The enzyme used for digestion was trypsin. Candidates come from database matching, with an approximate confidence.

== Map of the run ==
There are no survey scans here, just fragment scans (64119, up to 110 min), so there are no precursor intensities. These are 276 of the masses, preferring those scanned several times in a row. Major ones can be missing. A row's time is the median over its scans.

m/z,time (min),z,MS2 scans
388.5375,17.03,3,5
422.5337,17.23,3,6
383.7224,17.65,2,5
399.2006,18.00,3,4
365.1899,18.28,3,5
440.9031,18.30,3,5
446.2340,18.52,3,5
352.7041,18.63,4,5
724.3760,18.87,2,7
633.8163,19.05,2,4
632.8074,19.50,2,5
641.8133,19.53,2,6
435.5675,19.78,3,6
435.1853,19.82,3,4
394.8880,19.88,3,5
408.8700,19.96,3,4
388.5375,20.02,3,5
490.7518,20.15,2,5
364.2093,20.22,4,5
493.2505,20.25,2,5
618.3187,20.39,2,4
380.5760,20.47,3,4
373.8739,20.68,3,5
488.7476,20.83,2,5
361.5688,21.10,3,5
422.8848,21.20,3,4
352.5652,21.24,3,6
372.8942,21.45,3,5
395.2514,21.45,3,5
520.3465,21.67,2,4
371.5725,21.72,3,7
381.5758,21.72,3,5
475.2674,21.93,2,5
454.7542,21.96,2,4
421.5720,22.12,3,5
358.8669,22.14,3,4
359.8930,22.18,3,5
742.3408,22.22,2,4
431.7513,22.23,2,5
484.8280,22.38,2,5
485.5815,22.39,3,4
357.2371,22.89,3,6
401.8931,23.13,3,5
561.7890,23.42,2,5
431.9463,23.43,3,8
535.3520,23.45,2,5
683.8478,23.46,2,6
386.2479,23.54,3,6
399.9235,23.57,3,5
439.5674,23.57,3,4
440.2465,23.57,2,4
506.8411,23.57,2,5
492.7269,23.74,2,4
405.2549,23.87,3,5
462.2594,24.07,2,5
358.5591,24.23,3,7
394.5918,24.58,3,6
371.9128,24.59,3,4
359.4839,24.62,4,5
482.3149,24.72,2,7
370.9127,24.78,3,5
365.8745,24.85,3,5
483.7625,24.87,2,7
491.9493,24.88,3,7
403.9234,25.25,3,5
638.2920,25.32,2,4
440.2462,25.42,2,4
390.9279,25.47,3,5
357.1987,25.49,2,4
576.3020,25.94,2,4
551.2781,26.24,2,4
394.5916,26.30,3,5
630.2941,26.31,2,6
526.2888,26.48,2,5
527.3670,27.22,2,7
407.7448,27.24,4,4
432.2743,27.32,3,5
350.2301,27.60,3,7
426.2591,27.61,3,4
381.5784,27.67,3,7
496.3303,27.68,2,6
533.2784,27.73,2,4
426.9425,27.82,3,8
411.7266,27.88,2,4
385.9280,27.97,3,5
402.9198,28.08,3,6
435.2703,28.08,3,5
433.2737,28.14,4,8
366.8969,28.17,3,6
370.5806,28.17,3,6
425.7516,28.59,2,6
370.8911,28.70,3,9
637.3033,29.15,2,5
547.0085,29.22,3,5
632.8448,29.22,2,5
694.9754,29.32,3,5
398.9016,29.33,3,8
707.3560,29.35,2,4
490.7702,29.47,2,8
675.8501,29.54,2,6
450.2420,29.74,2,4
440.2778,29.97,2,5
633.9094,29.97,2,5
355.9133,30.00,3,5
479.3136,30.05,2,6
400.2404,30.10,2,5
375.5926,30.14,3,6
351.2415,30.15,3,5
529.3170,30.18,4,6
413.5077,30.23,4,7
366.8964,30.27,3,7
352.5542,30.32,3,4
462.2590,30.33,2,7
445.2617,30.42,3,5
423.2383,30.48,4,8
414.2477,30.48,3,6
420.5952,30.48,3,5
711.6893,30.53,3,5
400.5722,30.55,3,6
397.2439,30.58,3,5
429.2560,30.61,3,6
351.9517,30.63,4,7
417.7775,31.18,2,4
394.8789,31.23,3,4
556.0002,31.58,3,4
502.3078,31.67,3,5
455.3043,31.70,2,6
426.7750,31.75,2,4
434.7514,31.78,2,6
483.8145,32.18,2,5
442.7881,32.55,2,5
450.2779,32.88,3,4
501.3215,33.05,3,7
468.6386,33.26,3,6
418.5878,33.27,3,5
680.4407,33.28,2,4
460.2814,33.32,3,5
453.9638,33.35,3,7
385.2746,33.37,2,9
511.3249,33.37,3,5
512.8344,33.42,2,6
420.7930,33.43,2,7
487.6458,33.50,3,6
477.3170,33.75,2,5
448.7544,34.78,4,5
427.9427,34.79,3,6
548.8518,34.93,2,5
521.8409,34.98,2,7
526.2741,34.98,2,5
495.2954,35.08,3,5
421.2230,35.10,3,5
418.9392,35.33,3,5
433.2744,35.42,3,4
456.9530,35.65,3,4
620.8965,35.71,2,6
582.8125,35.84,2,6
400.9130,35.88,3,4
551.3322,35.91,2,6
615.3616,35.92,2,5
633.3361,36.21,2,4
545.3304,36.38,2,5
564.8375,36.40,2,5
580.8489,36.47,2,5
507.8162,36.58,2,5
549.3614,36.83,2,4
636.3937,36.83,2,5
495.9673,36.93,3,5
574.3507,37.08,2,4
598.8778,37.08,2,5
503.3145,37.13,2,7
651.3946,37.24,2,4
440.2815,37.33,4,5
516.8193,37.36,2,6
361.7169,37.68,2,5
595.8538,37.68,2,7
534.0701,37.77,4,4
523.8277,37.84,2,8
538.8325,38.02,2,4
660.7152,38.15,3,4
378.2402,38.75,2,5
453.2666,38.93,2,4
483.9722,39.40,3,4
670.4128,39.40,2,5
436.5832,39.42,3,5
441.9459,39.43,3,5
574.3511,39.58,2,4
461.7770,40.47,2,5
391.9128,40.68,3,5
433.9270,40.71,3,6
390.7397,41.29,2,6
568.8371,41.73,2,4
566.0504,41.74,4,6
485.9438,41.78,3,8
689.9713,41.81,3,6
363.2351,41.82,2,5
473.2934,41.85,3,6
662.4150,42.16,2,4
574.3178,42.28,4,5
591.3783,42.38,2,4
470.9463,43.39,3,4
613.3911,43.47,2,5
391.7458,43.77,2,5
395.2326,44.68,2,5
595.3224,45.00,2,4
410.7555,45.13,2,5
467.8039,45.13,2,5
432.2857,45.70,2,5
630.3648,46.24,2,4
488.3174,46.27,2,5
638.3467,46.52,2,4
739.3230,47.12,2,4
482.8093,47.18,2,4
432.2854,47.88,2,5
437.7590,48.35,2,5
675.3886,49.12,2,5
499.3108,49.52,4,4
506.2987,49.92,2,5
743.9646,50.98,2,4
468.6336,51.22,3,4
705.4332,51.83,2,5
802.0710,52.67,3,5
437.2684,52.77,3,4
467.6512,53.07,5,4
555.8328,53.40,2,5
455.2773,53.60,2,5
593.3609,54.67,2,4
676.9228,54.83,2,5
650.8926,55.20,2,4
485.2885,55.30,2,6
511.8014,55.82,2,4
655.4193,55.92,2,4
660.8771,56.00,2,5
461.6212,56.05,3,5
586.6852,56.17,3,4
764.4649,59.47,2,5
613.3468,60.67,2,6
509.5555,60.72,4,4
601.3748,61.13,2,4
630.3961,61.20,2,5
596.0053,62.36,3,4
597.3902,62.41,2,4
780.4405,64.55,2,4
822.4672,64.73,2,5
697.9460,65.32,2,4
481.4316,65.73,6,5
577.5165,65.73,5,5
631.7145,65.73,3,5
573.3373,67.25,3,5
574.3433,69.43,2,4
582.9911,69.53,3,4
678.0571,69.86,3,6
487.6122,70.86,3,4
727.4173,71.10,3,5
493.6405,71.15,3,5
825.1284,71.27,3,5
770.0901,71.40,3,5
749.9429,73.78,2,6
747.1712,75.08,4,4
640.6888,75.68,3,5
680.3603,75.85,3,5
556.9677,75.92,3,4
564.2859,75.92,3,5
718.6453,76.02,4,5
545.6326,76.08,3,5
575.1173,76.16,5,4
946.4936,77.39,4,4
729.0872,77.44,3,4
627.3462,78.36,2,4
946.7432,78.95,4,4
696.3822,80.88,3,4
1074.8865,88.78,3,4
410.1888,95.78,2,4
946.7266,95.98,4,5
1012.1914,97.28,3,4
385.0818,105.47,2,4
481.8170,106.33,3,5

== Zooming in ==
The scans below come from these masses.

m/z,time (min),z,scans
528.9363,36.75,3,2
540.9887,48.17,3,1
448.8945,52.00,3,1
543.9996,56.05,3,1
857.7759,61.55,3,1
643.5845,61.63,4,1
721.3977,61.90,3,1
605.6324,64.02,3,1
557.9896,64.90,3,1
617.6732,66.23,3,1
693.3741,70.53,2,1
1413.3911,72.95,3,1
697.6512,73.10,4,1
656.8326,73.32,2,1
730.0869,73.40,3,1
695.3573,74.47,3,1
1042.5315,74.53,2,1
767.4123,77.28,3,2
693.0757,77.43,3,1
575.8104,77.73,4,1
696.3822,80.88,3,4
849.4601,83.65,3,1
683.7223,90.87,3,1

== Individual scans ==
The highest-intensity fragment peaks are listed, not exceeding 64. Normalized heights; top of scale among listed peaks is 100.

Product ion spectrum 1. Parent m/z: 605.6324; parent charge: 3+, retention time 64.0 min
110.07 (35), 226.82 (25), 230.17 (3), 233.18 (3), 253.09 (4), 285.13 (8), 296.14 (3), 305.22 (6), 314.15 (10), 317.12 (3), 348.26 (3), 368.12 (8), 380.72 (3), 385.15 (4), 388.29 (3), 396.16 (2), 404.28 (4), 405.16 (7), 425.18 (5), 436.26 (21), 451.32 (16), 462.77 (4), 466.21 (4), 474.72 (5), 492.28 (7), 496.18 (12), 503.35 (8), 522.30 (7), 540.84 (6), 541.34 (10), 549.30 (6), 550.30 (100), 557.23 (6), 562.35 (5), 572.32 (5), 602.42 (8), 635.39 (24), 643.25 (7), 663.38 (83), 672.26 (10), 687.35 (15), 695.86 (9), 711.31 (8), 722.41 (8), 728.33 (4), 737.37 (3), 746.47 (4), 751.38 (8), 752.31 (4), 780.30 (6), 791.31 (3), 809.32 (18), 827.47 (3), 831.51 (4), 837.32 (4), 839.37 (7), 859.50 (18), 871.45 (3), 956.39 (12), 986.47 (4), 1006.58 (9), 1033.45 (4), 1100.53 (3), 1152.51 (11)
Proposed sequence: [+304.2071]-MNIPVFHDDQHGT (0.99)
Peak identities:
m/z 110.07: imm(H)
m/z 253.09: int. HD
m/z 285.13: int. FH
m/z 296.14: y3-H2O
m/z 305.22: intact tag
m/z 314.15: y3
m/z 368.12: int. HDD
m/z 396.16: y7-H2O²⁺
m/z 405.16: y7²⁺
m/z 425.18: y4-NH3
m/z 436.26: b1
m/z 496.18: int. HDDQ
m/z 522.30: a2
m/z 550.30: b2
m/z 557.23: y5
m/z 572.32: b7²⁺
m/z 635.39: a3
m/z 663.38: b3
m/z 672.26: y6
m/z 687.35: b9²⁺
m/z 711.31: int. PVFHDD
m/z 751.38: b10²⁺
m/z 791.31: y7-H2O
m/z 809.32: y7
m/z 831.51: a5
m/z 859.50: b5
m/z 956.39: y8
m/z 1006.58: b6
m/z 1152.51: y10

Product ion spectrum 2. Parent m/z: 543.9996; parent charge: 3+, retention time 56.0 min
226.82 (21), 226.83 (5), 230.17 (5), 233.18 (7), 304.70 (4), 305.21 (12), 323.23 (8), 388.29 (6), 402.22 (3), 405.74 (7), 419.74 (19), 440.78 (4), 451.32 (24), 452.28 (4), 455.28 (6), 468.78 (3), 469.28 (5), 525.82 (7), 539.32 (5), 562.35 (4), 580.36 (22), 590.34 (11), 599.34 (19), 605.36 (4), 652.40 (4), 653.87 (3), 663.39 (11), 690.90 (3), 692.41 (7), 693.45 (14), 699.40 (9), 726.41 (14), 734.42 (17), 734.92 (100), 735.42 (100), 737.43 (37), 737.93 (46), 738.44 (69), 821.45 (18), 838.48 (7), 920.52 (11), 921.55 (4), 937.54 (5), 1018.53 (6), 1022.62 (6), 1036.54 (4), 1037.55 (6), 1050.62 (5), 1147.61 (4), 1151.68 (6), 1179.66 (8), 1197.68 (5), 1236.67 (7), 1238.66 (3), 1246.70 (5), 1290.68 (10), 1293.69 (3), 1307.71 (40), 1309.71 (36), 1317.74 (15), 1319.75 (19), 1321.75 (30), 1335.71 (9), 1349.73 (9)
Proposed sequence: [+304.2071]-FRTEVIEK[+304.2071] (0.99)
Peak identities:
m/z 304.70: b2²⁺
m/z 305.21: intact tag
m/z 419.74: b4²⁺
m/z 451.32: y1
m/z 452.28: b1
m/z 469.28: b5²⁺
m/z 525.82: b6²⁺
m/z 562.35: y2-H2O
m/z 580.36: y2
m/z 590.34: b7²⁺
m/z 692.41: b3-NH3
m/z 693.45: y3
m/z 821.45: b4-NH3
m/z 838.48: b4
m/z 920.52: b5-NH3
m/z 921.55: y5
m/z 937.54: b5
m/z 1050.62: b6
m/z 1151.68: a7
m/z 1179.66: b7

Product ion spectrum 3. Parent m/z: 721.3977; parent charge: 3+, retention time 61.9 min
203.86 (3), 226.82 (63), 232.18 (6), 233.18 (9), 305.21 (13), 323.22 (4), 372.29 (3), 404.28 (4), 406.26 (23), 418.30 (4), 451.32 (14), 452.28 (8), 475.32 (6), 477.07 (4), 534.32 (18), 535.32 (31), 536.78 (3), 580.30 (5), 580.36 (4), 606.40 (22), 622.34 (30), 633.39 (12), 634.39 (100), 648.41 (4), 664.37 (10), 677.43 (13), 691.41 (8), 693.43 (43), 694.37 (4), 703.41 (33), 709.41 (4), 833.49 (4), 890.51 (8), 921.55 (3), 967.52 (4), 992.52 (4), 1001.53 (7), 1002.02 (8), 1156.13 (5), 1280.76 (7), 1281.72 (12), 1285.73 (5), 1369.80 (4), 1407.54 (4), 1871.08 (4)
Proposed sequence: [+304.2071]-VMLNAGLSPEHEEK[+304.2071] (0.90)
Peak identities:
m/z 305.21: intact tag
m/z 404.28: b1
m/z 451.32: y1
m/z 535.32: b2
m/z 536.78: y6²⁺
m/z 580.30: y7²⁺
m/z 580.36: y2
m/z 648.41: b3
m/z 709.41: y3
m/z 833.49: b5
m/z 890.51: b6

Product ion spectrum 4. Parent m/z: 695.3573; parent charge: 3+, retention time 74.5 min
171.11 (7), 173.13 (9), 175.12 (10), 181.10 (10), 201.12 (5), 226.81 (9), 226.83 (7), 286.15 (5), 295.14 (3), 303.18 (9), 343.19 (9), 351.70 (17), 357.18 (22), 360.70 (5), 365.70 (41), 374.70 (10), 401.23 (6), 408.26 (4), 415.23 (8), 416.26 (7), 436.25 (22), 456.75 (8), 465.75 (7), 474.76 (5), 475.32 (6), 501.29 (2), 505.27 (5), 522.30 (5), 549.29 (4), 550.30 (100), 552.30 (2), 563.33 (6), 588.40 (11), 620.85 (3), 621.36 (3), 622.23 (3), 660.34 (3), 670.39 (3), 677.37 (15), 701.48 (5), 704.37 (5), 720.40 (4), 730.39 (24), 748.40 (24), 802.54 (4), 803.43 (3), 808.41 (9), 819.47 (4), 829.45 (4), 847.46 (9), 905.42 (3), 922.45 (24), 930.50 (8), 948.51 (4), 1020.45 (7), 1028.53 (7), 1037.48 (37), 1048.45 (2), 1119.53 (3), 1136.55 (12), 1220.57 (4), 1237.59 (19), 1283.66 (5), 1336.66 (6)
Proposed sequence: [+304.2071]-MNPTVTVDNMNFIQR (0.99)
Peak identities:
m/z 173.13: int. TV-CO
m/z 175.12: y1
m/z 201.12: int. TV
m/z 286.15: y2-NH3
m/z 303.18: y2
m/z 408.26: a1
m/z 416.26: y3
m/z 436.25: b1
m/z 522.30: a2
m/z 550.30: b2
m/z 563.33: y4
m/z 660.34: y5-NH3
m/z 677.37: y5
m/z 720.40: a4
m/z 730.39: b4-H2O
m/z 748.40: b4
m/z 808.41: y6
m/z 819.47: a5
m/z 829.45: b5-H2O
m/z 847.46: b5
m/z 905.42: y7-NH3
m/z 922.45: y7
m/z 930.50: b6-H2O
m/z 948.51: b6
m/z 1020.45: y8-NH3
m/z 1037.48: y8
m/z 1119.53: y9-NH3
m/z 1136.55: y9
m/z 1220.57: y10-NH3
m/z 1237.59: y10
m/z 1336.66: y11
Further peaks fit a co-eluting peptide: [+304.2071]-AVLITPASPQELETGVR, 3+, precursor 695.73. Ions: b2 475.32, b3 588.40, b4 701.48, b5 802.54, y9 1028.53, y12 1283.66

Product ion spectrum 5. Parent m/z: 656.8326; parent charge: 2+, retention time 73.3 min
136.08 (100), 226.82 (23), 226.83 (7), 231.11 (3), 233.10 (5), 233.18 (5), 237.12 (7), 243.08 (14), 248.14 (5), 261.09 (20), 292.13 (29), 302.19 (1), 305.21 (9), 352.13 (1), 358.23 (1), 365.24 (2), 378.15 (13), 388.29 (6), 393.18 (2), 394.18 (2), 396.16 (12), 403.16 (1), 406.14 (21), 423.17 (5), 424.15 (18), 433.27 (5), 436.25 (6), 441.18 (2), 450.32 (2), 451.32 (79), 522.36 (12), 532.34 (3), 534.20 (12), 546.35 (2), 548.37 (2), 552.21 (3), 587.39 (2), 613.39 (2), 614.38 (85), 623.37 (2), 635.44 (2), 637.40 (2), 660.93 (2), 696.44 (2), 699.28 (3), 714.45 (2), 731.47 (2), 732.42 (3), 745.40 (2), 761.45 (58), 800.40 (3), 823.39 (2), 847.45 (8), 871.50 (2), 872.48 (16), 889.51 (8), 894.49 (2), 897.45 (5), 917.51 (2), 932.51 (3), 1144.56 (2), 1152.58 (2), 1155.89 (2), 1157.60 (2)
Proposed sequence: [+42.0106]-MSYQFYK[+304.2071] (0.99)
Peak identities:
m/z 136.08: imm(Y)
m/z 233.10: a2
m/z 243.08: b2-H2O
m/z 261.09: b2
m/z 292.13: int. YQ
m/z 305.21: intact tag
m/z 396.16: a3
m/z 406.14: b3-H2O
m/z 424.15: b3
m/z 451.32: y1
m/z 534.20: b4-H2O
m/z 552.21: b4
m/z 614.38: y2
m/z 699.28: b5
m/z 761.45: y3
m/z 871.50: y4-H2O
m/z 872.48: y4-NH3
m/z 889.51: y4

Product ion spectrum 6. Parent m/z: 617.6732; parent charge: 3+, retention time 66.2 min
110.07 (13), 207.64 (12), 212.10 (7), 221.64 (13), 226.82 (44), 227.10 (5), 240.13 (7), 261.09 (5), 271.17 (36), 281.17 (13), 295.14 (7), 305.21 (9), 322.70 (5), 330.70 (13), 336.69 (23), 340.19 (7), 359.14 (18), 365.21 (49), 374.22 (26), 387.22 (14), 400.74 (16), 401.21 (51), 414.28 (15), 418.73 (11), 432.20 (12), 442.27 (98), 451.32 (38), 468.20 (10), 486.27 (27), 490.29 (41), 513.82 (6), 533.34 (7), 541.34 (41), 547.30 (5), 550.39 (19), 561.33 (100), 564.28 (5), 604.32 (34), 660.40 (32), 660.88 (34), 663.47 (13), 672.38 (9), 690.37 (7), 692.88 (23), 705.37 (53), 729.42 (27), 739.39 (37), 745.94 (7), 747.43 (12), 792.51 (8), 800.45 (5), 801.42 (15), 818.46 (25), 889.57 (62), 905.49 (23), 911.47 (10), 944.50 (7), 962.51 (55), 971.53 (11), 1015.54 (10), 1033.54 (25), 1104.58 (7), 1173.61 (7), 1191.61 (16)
Proposed sequence: [+304.2071]-GQAVSAAGSLTGQMLR (0.99)
Peak identities:
m/z 271.17: y2-NH3
m/z 305.21: intact tag
m/z 401.21: y7-NH3²⁺
m/z 490.29: b2
m/z 533.34: a3
m/z 547.30: y4
m/z 561.33: b3
m/z 604.32: y5
m/z 660.40: b4
m/z 705.37: y6
m/z 729.42: b5-H2O
m/z 747.43: b5
m/z 800.45: b6-H2O
m/z 801.42: y7-NH3
m/z 818.46: b6
m/z 905.49: y8
m/z 944.50: y9-H2O
m/z 962.51: y9
m/z 1015.54: b9-H2O
m/z 1104.58: y11
m/z 1173.61: y12-H2O
m/z 1191.61: y12
Further peaks fit a co-eluting peptide: [+304.2071]-HVMELGIPNM[+15.9949]HPELVK[+304.2071], 4+, precursor 617.85. Ions: y1 451.32, b2 541.34, y2 550.39, y3 663.47, b3 672.38, y4 792.51, y5 889.57, b6 971.53

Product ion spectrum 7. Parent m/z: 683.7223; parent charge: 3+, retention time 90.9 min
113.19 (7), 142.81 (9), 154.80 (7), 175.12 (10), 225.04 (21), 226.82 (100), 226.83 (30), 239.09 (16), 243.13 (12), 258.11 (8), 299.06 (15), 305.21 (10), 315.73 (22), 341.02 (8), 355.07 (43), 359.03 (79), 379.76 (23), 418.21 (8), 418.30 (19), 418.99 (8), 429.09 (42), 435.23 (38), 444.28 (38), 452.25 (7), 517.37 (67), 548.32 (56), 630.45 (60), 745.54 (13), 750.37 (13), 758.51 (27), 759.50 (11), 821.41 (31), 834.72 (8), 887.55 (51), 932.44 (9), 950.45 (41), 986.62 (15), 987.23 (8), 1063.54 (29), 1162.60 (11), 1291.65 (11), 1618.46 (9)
Proposed sequence: [+304.2071]-IVIQEVLEASDIPYR (0.99)
Peak identities:
m/z 175.12: y1
m/z 243.13: int. LE
m/z 258.11: int. QE
m/z 305.21: intact tag
m/z 418.21: y3-NH3
m/z 418.30: b1
m/z 435.23: y3
m/z 517.37: b2
m/z 548.32: y4
m/z 630.45: b3
m/z 750.37: y6
m/z 758.51: b4
m/z 821.41: y7
m/z 887.55: b5
m/z 932.44: y8-H2O
m/z 950.45: y8
m/z 986.62: b6
m/z 1063.54: y9
m/z 1162.60: y10
m/z 1291.65: y11

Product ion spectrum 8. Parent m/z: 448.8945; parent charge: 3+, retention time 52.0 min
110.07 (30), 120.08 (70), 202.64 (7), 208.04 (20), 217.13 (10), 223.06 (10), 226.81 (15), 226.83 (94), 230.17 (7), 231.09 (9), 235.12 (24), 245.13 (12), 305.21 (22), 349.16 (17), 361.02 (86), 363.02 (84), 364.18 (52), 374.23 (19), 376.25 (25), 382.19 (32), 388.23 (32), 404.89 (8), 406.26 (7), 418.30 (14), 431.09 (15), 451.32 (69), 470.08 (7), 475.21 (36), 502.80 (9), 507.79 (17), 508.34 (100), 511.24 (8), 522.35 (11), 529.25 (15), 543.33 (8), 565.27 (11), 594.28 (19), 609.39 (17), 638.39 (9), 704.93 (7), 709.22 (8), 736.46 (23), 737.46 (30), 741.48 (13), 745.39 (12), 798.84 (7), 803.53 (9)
Proposed sequence: unknown

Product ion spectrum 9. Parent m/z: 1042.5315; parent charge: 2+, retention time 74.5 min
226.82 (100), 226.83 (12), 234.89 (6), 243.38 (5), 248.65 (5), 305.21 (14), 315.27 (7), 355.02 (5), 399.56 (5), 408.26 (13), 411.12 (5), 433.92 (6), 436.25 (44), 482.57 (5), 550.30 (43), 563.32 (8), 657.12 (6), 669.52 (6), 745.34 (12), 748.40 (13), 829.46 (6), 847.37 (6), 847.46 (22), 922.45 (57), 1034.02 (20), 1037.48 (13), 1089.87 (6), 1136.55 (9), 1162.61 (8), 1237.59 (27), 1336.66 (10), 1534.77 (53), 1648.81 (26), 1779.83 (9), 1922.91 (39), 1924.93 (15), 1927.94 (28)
Same neutral mass as scan 4, at another charge and at about the same time. Recurring here: scan 4's b4, b5, y4, y7, y8, y9, y10 and y11.
Proposed sequence: [+304.2071]-MNPTVTVDNMNFIQR (0.99)
Peak identities:
m/z 305.21: intact tag
m/z 408.26: a1
m/z 436.25: b1
m/z 550.30: b2
m/z 563.32: y4
m/z 748.40: b4
m/z 829.46: b5-H2O
m/z 847.46: b5
m/z 922.45: y7
m/z 1034.02: prec-NH3²⁺
m/z 1037.48: y8
m/z 1136.55: y9
m/z 1162.61: b8
m/z 1237.59: y10
m/z 1336.66: y11
m/z 1534.77: y13
m/z 1648.81: y14

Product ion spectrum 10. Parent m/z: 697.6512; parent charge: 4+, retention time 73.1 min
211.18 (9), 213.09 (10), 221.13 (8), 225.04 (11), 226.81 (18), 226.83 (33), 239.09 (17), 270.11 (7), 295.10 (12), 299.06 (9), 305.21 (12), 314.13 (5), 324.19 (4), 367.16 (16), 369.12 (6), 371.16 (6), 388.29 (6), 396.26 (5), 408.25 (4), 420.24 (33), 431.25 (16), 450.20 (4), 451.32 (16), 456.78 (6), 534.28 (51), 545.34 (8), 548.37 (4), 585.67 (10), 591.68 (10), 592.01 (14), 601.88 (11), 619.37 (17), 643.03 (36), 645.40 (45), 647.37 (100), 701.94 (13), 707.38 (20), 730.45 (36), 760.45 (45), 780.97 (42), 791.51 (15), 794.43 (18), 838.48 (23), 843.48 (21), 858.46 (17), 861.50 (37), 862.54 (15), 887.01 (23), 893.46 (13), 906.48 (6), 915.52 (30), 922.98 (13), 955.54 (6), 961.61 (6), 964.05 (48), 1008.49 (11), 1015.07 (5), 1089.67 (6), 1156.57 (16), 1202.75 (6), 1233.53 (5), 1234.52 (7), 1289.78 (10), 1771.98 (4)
Proposed sequence: [+304.2071]-N[+0.9840]NLLTPGPDTGISLQVAPSK[+304.2071]R (0.95)
Peak identities:
m/z 213.09: int. PD
m/z 270.11: int. GPD
m/z 305.21: intact tag
m/z 314.13: int. PDT
m/z 367.16: int. PGPD
m/z 371.16: int. GPDT
m/z 396.26: y4²⁺
m/z 420.24: b1
m/z 534.28: b2
m/z 545.34: y7²⁺
m/z 591.68: y14³⁺
m/z 592.01: y14³⁺ isotope
m/z 601.88: y8²⁺
m/z 619.37: a3
m/z 643.03: y16³⁺
m/z 645.40: y9²⁺
m/z 647.37: b3
m/z 701.94: y10²⁺
m/z 730.45: y11²⁺
m/z 760.45: b4
m/z 780.97: y12²⁺
m/z 791.51: y4
m/z 838.48: y13²⁺
m/z 843.48: b5-H2O
m/z 861.50: b5
m/z 862.54: y5
m/z 887.01: y14²⁺
m/z 915.52: y15²⁺
m/z 955.54: y16-NH3²⁺
m/z 961.61: y6
m/z 964.05: y16²⁺
m/z 1089.67: y7
m/z 1202.75: y8
m/z 1289.78: y9

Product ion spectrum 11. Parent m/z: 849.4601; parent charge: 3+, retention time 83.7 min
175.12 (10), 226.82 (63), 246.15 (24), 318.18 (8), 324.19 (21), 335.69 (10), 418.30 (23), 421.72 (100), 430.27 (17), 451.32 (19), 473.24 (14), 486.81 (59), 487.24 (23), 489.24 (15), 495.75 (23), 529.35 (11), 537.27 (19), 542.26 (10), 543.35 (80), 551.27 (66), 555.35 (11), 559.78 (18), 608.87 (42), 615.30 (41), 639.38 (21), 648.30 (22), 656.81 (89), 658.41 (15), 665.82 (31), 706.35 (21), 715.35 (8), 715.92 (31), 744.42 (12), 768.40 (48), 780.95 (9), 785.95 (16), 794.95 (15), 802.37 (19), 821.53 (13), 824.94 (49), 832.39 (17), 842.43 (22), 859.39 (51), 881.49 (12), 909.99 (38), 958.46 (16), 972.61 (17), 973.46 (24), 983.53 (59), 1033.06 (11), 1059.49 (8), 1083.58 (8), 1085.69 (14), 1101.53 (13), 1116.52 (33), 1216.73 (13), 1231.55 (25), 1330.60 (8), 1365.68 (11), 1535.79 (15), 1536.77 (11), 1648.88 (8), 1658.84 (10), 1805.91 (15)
Proposed sequence: [+304.2071]-RADIVLLMVDGTVGPTDQDAR (0.99)
Peak identities:
m/z 175.12: y1
m/z 246.15: y2
m/z 324.19: b3²⁺
m/z 430.27: b5²⁺
m/z 486.81: b6²⁺
m/z 489.24: y4
m/z 543.35: b7²⁺
m/z 608.87: b8²⁺
m/z 656.81: y13-H2O²⁺
m/z 658.41: b9²⁺
m/z 665.82: y13²⁺
m/z 715.92: b10²⁺
m/z 744.42: b11²⁺
m/z 785.95: b12-H2O²⁺
m/z 794.95: b12²⁺
m/z 802.37: y7
m/z 859.39: y8
m/z 958.46: y9
m/z 972.61: b6
m/z 1059.49: y10
m/z 1085.69: b7
m/z 1116.52: y11
m/z 1216.73: b8
m/z 1231.55: y12
m/z 1330.60: y13

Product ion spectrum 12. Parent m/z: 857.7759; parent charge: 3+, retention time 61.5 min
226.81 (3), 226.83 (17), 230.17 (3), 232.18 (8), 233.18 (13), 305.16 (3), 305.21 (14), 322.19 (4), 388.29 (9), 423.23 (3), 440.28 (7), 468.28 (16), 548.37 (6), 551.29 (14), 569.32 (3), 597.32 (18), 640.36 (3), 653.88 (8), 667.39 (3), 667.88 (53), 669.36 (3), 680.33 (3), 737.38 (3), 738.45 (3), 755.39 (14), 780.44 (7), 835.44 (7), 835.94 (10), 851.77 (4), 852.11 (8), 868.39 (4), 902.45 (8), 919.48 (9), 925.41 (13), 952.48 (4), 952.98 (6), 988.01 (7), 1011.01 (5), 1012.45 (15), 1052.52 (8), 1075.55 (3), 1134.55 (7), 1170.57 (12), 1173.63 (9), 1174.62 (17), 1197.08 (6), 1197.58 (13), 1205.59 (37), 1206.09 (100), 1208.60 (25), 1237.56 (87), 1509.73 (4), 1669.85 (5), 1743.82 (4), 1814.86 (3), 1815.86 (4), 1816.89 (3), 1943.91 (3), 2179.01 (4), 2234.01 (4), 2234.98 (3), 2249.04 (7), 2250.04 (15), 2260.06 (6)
Proposed sequence: [+304.2071]-YEASFK[+304.2071]PQSGGMEQTFR (0.99)
Peak identities:
m/z 305.16: y2-NH3
m/z 305.21: intact tag
m/z 322.19: y2
m/z 423.23: y3
m/z 440.28: a1
m/z 468.28: b1
m/z 551.29: y4
m/z 569.32: a2
m/z 597.32: b2
m/z 640.36: a3
m/z 667.88: b6²⁺
m/z 680.33: y5
m/z 737.38: b4-H2O
m/z 738.45: int. ASFK[+304.2071]
m/z 755.39: b4
m/z 780.44: b8²⁺
m/z 835.44: y12²⁺
m/z 835.94: y12²⁺ isotope
m/z 851.77: prec-H2O³⁺
m/z 852.11: prec-NH3³⁺
m/z 868.39: y7
m/z 902.45: b5
m/z 925.41: y8
m/z 952.48: y14²⁺
m/z 952.98: y14²⁺ isotope
m/z 988.01: y15²⁺
m/z 1011.01: b13²⁺
m/z 1012.45: y9
m/z 1052.52: y16²⁺
m/z 1237.56: y11
m/z 1669.85: y12

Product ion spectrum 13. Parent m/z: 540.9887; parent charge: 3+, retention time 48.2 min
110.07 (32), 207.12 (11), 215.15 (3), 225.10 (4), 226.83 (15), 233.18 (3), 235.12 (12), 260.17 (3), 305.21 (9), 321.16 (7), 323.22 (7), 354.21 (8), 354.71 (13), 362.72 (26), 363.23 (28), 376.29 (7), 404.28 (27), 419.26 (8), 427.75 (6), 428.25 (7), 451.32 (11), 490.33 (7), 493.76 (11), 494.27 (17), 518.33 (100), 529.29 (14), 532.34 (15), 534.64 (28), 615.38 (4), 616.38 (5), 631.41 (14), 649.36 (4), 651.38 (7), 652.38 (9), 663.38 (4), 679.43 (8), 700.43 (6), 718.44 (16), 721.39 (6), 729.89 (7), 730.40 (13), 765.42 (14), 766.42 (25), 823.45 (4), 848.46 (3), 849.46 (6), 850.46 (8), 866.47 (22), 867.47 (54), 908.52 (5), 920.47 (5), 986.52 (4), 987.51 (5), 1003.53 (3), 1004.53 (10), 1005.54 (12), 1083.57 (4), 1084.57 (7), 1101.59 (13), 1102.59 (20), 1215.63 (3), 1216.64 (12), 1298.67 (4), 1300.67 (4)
Proposed sequence: [+304.2071]-NLVSHSN[+0.9840]IK[+304.2071] (0.98)
Peak identities:
m/z 110.07: imm(H)
m/z 305.21: intact tag
m/z 419.26: b1
m/z 428.25: b5²⁺
m/z 451.32: y1
m/z 529.29: b7²⁺
m/z 532.34: b2
m/z 631.41: b3
m/z 679.43: y3
m/z 700.43: b4-H2O
m/z 718.44: b4

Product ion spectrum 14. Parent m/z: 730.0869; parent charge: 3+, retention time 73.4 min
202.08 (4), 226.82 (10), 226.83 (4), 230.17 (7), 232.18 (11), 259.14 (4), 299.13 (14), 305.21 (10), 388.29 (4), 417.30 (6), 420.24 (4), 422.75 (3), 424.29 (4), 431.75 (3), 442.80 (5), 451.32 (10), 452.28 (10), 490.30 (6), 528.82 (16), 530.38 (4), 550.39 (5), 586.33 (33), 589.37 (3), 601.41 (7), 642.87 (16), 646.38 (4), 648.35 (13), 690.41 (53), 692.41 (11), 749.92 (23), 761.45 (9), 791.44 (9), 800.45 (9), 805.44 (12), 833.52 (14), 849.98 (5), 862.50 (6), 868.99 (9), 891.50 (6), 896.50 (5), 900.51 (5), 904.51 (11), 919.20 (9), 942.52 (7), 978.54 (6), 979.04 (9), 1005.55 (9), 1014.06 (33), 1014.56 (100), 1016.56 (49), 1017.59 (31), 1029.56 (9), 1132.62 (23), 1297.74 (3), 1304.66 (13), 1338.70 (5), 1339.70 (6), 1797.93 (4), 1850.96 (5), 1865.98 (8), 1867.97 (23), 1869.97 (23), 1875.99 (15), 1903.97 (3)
Proposed sequence: [+304.2071]-FK[+304.2071]GDDIVDTVTLTR (0.99)
Peak identities:
m/z 259.14: y2-NH3
m/z 305.21: intact tag
m/z 424.29: a1
m/z 442.80: b2²⁺
m/z 452.28: b1
m/z 490.30: y4
m/z 528.82: b4²⁺
m/z 586.33: b5²⁺
m/z 589.37: y5
m/z 642.87: b6²⁺
m/z 690.41: y6
m/z 692.41: b7²⁺
m/z 749.92: b8²⁺
m/z 791.44: b9-H2O²⁺
m/z 800.45: b9²⁺
m/z 805.44: y7
m/z 849.98: b10²⁺
m/z 868.99: y13²⁺
m/z 891.50: b11-H2O²⁺
m/z 900.51: b11²⁺
m/z 904.51: y8
m/z 1017.59: y9
m/z 1132.62: y10
m/z 1304.66: y12

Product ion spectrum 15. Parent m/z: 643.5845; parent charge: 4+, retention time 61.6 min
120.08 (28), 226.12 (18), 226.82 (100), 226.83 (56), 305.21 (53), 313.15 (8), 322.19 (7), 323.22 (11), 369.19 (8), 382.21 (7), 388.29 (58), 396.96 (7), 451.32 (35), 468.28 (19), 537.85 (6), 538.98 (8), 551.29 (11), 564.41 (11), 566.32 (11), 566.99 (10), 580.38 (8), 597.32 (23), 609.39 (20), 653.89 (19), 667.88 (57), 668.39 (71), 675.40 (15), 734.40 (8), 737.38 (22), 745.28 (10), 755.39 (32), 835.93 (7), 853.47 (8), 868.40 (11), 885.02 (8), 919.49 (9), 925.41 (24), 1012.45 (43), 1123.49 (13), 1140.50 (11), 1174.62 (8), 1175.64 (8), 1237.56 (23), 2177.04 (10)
Same neutral mass as scan 12, in a different charge state and at about the same time. Recurring here: scan 12's b4, b6²⁺, y2, y4, y7, y8, y9 and y11.
Proposed sequence: [+304.2071]-YEASFK[+304.2071]PQSGGMEQTFR (0.99)
Peak identities:
m/z 120.08: imm(F)
m/z 305.21: intact tag
m/z 313.15: int. PQS
m/z 322.19: y2
m/z 468.28: b1
m/z 551.29: y4
m/z 597.32: b2
m/z 667.88: b6²⁺
m/z 668.39: b6²⁺ isotope
m/z 737.38: b4-H2O
m/z 755.39: b4
m/z 868.40: y7
m/z 925.41: y8
m/z 1012.45: y9
m/z 1123.49: y10-NH3
m/z 1140.50: y10
m/z 1237.56: y11

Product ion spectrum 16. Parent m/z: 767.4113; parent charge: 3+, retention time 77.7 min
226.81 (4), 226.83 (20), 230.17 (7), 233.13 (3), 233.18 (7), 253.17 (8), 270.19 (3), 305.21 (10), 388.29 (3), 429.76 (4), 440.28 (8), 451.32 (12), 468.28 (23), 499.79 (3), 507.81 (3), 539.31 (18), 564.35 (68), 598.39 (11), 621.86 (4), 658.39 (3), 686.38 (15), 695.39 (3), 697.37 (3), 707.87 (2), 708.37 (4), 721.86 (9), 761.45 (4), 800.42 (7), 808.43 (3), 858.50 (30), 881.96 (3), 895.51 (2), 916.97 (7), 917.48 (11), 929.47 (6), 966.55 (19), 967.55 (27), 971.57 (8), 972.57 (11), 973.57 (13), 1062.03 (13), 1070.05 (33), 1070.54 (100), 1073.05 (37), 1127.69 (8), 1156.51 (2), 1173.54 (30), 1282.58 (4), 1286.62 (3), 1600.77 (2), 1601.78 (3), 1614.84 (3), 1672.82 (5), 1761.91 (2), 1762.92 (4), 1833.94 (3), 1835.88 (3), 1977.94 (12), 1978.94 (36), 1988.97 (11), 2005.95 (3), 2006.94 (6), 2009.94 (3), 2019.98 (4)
Proposed sequence: [+304.2071]-YAFNEEDLRPYFK[+304.2071] (0.99)
Peak identities:
m/z 305.21: intact tag
m/z 429.76: y4²⁺
m/z 440.28: a1
m/z 451.32: y1
m/z 468.28: b1
m/z 507.81: y5²⁺
m/z 539.31: b2
m/z 564.35: y6²⁺
m/z 598.39: y2
m/z 621.86: y7²⁺
m/z 658.39: a3
m/z 686.38: b3
m/z 721.86: b9²⁺
m/z 761.45: y3
m/z 800.42: b4
m/z 858.50: y4
m/z 916.97: y12²⁺
m/z 917.48: y12²⁺ isotope
m/z 929.47: b5
m/z 1127.69: y6
m/z 1156.51: b7-NH3
m/z 1173.54: b7
m/z 1286.62: b8
m/z 1614.84: y10
m/z 1761.91: y11
m/z 1762.92: y11 isotope

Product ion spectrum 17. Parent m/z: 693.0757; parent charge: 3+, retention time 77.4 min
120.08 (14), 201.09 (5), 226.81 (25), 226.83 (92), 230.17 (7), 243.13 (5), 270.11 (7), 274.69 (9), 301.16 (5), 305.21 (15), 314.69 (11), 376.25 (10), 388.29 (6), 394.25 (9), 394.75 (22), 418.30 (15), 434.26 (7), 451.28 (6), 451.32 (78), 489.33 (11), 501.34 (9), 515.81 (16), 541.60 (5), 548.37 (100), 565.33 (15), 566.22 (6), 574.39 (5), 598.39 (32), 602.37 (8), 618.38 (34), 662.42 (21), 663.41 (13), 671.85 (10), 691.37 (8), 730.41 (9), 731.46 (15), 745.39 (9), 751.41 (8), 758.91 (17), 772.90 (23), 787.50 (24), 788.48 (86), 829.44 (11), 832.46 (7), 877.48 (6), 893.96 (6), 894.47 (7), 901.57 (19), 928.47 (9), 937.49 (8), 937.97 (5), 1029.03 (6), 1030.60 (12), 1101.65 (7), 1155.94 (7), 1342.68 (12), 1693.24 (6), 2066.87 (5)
Proposed sequence: [+304.2071]-ALQ[+0.9840]LGIEASNINPK[+304.2071] (0.99)
Peak identities:
m/z 201.09: int. EA
m/z 243.13: int. LQ[+0.9840]
m/z 274.69: y2²⁺
m/z 305.21: intact tag
m/z 376.25: b1
m/z 451.32: y1
m/z 489.33: b2
m/z 548.37: y2
m/z 618.38: b3
m/z 662.42: y3
m/z 731.46: b4
m/z 788.48: b5
m/z 901.57: b6
m/z 1030.60: b7
m/z 1101.65: b8

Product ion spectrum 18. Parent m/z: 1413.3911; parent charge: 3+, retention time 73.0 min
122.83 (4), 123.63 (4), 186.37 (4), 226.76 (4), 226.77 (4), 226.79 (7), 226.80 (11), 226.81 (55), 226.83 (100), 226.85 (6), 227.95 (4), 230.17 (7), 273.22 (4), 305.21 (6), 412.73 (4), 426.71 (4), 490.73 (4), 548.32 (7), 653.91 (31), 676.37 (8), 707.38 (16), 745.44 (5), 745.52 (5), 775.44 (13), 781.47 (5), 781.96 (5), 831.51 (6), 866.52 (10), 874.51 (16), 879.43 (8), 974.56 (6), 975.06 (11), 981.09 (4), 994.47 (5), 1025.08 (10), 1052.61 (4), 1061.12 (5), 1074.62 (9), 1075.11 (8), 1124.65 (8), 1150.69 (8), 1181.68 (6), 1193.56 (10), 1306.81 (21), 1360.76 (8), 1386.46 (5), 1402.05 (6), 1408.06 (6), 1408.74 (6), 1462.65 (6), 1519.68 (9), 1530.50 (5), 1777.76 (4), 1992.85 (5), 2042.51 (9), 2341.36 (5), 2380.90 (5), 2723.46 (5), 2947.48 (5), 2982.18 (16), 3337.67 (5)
Proposed sequence: [+304.2071]-GWQVVK[+304.2071]PGTVATDTVVNTGAEGGPDAENGDTGQFVR (0.90)
Peak identities:
m/z 305.21: intact tag
m/z 548.32: b2
m/z 653.91: b6²⁺
m/z 676.37: b3
m/z 707.38: y6
m/z 775.44: b4
m/z 781.47: b9²⁺
m/z 866.52: b11²⁺
m/z 874.51: b5
m/z 879.43: y8
m/z 974.56: b13²⁺
m/z 975.06: b13²⁺ isotope
m/z 1025.08: b14²⁺
m/z 1074.62: b15²⁺
m/z 1193.56: y11
m/z 1306.81: b6
m/z 1462.65: y14
m/z 1519.68: y15

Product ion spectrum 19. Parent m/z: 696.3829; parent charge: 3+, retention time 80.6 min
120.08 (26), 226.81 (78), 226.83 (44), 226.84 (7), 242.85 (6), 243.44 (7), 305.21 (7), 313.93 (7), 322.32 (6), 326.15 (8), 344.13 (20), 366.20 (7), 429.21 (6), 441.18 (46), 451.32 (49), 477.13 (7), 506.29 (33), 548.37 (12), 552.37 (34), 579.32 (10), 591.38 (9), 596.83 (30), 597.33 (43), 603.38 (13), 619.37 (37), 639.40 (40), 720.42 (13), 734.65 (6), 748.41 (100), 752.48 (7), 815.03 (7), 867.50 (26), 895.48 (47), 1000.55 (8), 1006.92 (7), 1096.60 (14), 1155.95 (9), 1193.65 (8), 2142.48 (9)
Proposed sequence: [+304.2071]-SNIEFPPMDLSTK[+304.2071] (0.99)
Peak identities:
m/z 120.08: imm(F)
m/z 305.21: intact tag
m/z 326.15: int. PPM
m/z 344.13: int. PMD
m/z 441.18: int. PPMD
m/z 451.32: y1
m/z 506.29: b2
m/z 552.37: y2
m/z 591.38: a3
m/z 596.83: y8²⁺
m/z 597.33: y8²⁺ isotope
m/z 619.37: b3
m/z 639.40: y3
m/z 720.42: a4
m/z 748.41: b4
m/z 752.48: y4
m/z 895.48: b5

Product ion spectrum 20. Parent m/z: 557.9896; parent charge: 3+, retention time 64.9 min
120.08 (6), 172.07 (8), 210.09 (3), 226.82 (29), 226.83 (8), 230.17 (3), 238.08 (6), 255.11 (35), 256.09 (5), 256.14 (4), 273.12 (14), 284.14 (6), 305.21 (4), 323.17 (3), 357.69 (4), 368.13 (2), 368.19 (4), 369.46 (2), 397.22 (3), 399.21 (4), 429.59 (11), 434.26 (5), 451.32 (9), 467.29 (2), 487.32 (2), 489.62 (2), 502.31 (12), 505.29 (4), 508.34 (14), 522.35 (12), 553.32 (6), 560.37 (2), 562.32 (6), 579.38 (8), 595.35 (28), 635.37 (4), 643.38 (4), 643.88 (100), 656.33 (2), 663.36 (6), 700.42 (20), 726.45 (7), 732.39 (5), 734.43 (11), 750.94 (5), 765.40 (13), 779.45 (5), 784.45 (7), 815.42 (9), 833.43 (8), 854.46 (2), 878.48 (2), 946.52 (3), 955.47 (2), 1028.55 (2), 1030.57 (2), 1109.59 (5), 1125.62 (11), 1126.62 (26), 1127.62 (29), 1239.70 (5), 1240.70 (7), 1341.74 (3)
Proposed sequence: [+304.2071]-QEALAEFQK[+304.2071] (0.60)
Peak identities:
m/z 120.08: imm(F)
m/z 305.21: intact tag
m/z 451.32: y1
m/z 562.32: b2
m/z 579.38: y2
m/z 726.45: y3
m/z 946.52: b6
m/z 1239.70: y8
m/z 1240.70: y8 isotope

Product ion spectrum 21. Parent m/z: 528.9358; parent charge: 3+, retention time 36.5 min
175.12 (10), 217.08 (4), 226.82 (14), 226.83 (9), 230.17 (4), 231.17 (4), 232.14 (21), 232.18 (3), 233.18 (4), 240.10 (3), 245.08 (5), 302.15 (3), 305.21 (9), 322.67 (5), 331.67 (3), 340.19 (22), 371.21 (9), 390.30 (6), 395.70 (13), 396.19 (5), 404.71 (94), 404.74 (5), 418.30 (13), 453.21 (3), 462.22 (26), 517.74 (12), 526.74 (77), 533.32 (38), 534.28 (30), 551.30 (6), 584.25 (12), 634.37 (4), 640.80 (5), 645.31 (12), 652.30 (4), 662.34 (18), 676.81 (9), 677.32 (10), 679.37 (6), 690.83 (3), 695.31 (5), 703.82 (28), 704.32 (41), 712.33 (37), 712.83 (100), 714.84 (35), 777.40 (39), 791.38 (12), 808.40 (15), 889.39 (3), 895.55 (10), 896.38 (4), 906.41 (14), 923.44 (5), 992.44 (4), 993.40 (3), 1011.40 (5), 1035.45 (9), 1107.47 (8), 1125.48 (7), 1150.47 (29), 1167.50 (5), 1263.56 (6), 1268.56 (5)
Proposed sequence: [+304.2071]-LDEDEQYRGR (0.99)
Peak identities:
m/z 175.12: y1
m/z 217.08: int. DE-CO
m/z 232.14: y2
m/z 245.08: int. DE
m/z 305.21: intact tag
m/z 331.67: y5-NH3²⁺
m/z 340.19: y5²⁺
m/z 371.21: y3-NH3
m/z 390.30: a1
m/z 395.70: y6-H2O²⁺
m/z 396.19: y6-NH3²⁺
m/z 404.71: y6²⁺
m/z 418.30: b1
m/z 453.21: y7-H2O²⁺
m/z 462.22: y7²⁺
m/z 517.74: y8-H2O²⁺
m/z 526.74: y8²⁺
m/z 533.32: b2
m/z 534.28: y4-NH3
m/z 551.30: y4
m/z 584.25: y9²⁺
m/z 634.37: a3
m/z 662.34: y5-NH3
m/z 679.37: y5
m/z 777.40: b4
m/z 791.38: y6-NH3
m/z 808.40: y6
m/z 923.44: y7
m/z 1035.45: y8-NH3
m/z 1150.47: y9-NH3
m/z 1167.50: y9

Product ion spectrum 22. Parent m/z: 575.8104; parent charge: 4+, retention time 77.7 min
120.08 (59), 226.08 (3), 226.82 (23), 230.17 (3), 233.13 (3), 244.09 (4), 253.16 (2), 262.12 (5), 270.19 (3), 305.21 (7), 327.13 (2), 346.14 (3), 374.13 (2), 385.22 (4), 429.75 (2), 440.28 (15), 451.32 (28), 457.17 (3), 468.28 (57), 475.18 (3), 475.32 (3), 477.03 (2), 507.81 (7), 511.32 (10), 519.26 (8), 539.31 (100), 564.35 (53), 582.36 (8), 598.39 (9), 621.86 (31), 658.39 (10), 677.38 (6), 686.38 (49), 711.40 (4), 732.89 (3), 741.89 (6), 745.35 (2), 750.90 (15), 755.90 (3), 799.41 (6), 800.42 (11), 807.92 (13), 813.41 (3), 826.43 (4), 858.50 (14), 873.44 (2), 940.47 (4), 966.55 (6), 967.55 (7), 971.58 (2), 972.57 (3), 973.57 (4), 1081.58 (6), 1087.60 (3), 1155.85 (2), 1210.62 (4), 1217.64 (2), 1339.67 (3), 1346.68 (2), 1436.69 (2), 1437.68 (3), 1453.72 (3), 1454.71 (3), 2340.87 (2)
The same neutral mass as scan 16, in a different charge state and at about the same time. Shared peaks include that scan's b4, y1, y2, y4, y4²⁺, y5²⁺, y6²⁺ and y7²⁺.
Proposed sequence: [+304.2071]-YAFNEEDLRPYFK[+304.2071] (0.99)
Peak identities:
m/z 120.08: imm(F)
m/z 226.08: int. NE-H2O
m/z 244.09: int. NE
m/z 262.12: int. FN
m/z 270.19: int. LR
m/z 305.21: intact tag
m/z 385.22: int. DLR
m/z 429.75: y4²⁺
m/z 440.28: a1
m/z 451.32: y1
m/z 468.28: b1
m/z 507.81: y5²⁺
m/z 511.32: a2
m/z 539.31: b2
m/z 564.35: y6²⁺
m/z 598.39: y2
m/z 621.86: y7²⁺
m/z 658.39: a3
m/z 677.38: y8-H2O²⁺
m/z 686.38: b3
m/z 741.89: y9-H2O²⁺
m/z 750.90: y9²⁺
m/z 799.41: y10-NH3²⁺
m/z 800.42: b4
m/z 807.92: y10²⁺
m/z 858.50: y4

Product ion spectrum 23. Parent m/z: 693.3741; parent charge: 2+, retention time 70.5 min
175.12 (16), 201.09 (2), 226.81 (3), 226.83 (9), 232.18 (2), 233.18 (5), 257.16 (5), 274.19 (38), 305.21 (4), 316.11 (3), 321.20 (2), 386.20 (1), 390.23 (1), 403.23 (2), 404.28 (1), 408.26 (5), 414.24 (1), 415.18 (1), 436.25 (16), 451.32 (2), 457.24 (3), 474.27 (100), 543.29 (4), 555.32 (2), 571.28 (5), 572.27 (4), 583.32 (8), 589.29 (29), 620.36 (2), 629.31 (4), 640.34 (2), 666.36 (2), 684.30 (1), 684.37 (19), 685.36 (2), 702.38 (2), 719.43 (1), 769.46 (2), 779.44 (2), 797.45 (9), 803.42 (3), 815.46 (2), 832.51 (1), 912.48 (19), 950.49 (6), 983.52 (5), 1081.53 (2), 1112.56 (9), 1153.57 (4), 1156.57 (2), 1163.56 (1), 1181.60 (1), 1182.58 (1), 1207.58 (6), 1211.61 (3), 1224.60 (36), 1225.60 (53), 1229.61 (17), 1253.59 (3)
Proposed sequence: [+304.2071]-MFTIN[+0.9840]AEVR (0.99)
Peak identities:
m/z 175.12: y1
m/z 201.09: int. AE
m/z 257.16: y2-NH3
m/z 274.19: y2
m/z 305.21: intact tag
m/z 316.11: int. N[+0.9840]AE
m/z 386.20: y3-NH3
m/z 403.23: y3
m/z 408.26: a1
m/z 415.18: int. N[+0.9840]AEV
m/z 436.25: b1
m/z 457.24: y4-NH3
m/z 474.27: y4
m/z 555.32: a2
m/z 571.28: y5-H2O
m/z 572.27: y5-NH3
m/z 583.32: b2
m/z 589.29: y5
m/z 666.36: b3-H2O
m/z 684.37: b3
m/z 702.38: y6
m/z 769.46: a4
m/z 779.44: b4-H2O
m/z 797.45: b4
m/z 803.42: y7
m/z 912.48: b5
m/z 950.49: y8
m/z 983.52: b6
m/z 1112.56: b7

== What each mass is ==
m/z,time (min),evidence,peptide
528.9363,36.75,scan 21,[+304.2071]-LDEDEQYRGR
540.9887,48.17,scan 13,[+304.2071]-NLVSHSN[+0.9840]IK[+304.2071]
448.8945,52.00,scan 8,unlabelled
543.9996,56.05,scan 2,[+304.2071]-FRTEVIEK[+304.2071]
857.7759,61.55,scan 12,[+304.2071]-YEASFK[+304.2071]PQSGGMEQTFR
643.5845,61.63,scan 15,[+304.2071]-YEASFK[+304.2071]PQSGGMEQTFR
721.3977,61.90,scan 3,[+304.2071]-VMLNAGLSPEHEEK[+304.2071]
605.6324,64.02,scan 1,[+304.2071]-MNIPVFHDDQHGT
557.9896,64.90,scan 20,[+304.2071]-QEALAEFQK[+304.2071] (uncertain)
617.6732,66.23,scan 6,[+304.2071]-GQAVSAAGSLTGQMLR
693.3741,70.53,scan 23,[+304.2071]-MFTIN[+0.9840]AEVR
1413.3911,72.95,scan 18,[+304.2071]-GWQVVK[+304.2071]PGTVATDTVVNTGAEGGPDAENGDTGQFVR
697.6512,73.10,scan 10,[+304.2071]-N[+0.9840]NLLTPGPDTGISLQVAPSK[+304.2071]R
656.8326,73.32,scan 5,[+42.0106]-MSYQFYK[+304.2071]
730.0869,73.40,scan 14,[+304.2071]-FK[+304.2071]GDDIVDTVTLTR
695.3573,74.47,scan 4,[+304.2071]-MNPTVTVDNMNFIQR
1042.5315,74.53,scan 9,[+304.2071]-MNPTVTVDNMNFIQR
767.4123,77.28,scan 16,[+304.2071]-YAFNEEDLRPYFK[+304.2071]
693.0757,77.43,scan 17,[+304.2071]-ALQ[+0.9840]LGIEASNINPK[+304.2071]
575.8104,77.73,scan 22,[+304.2071]-YAFNEEDLRPYFK[+304.2071]
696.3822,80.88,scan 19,[+304.2071]-SNIEFPPMDLSTK[+304.2071]
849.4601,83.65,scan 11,[+304.2071]-RADIVLLMVDGTVGPTDQDAR
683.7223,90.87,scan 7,[+304.2071]-IVIQEVLEASDIPYR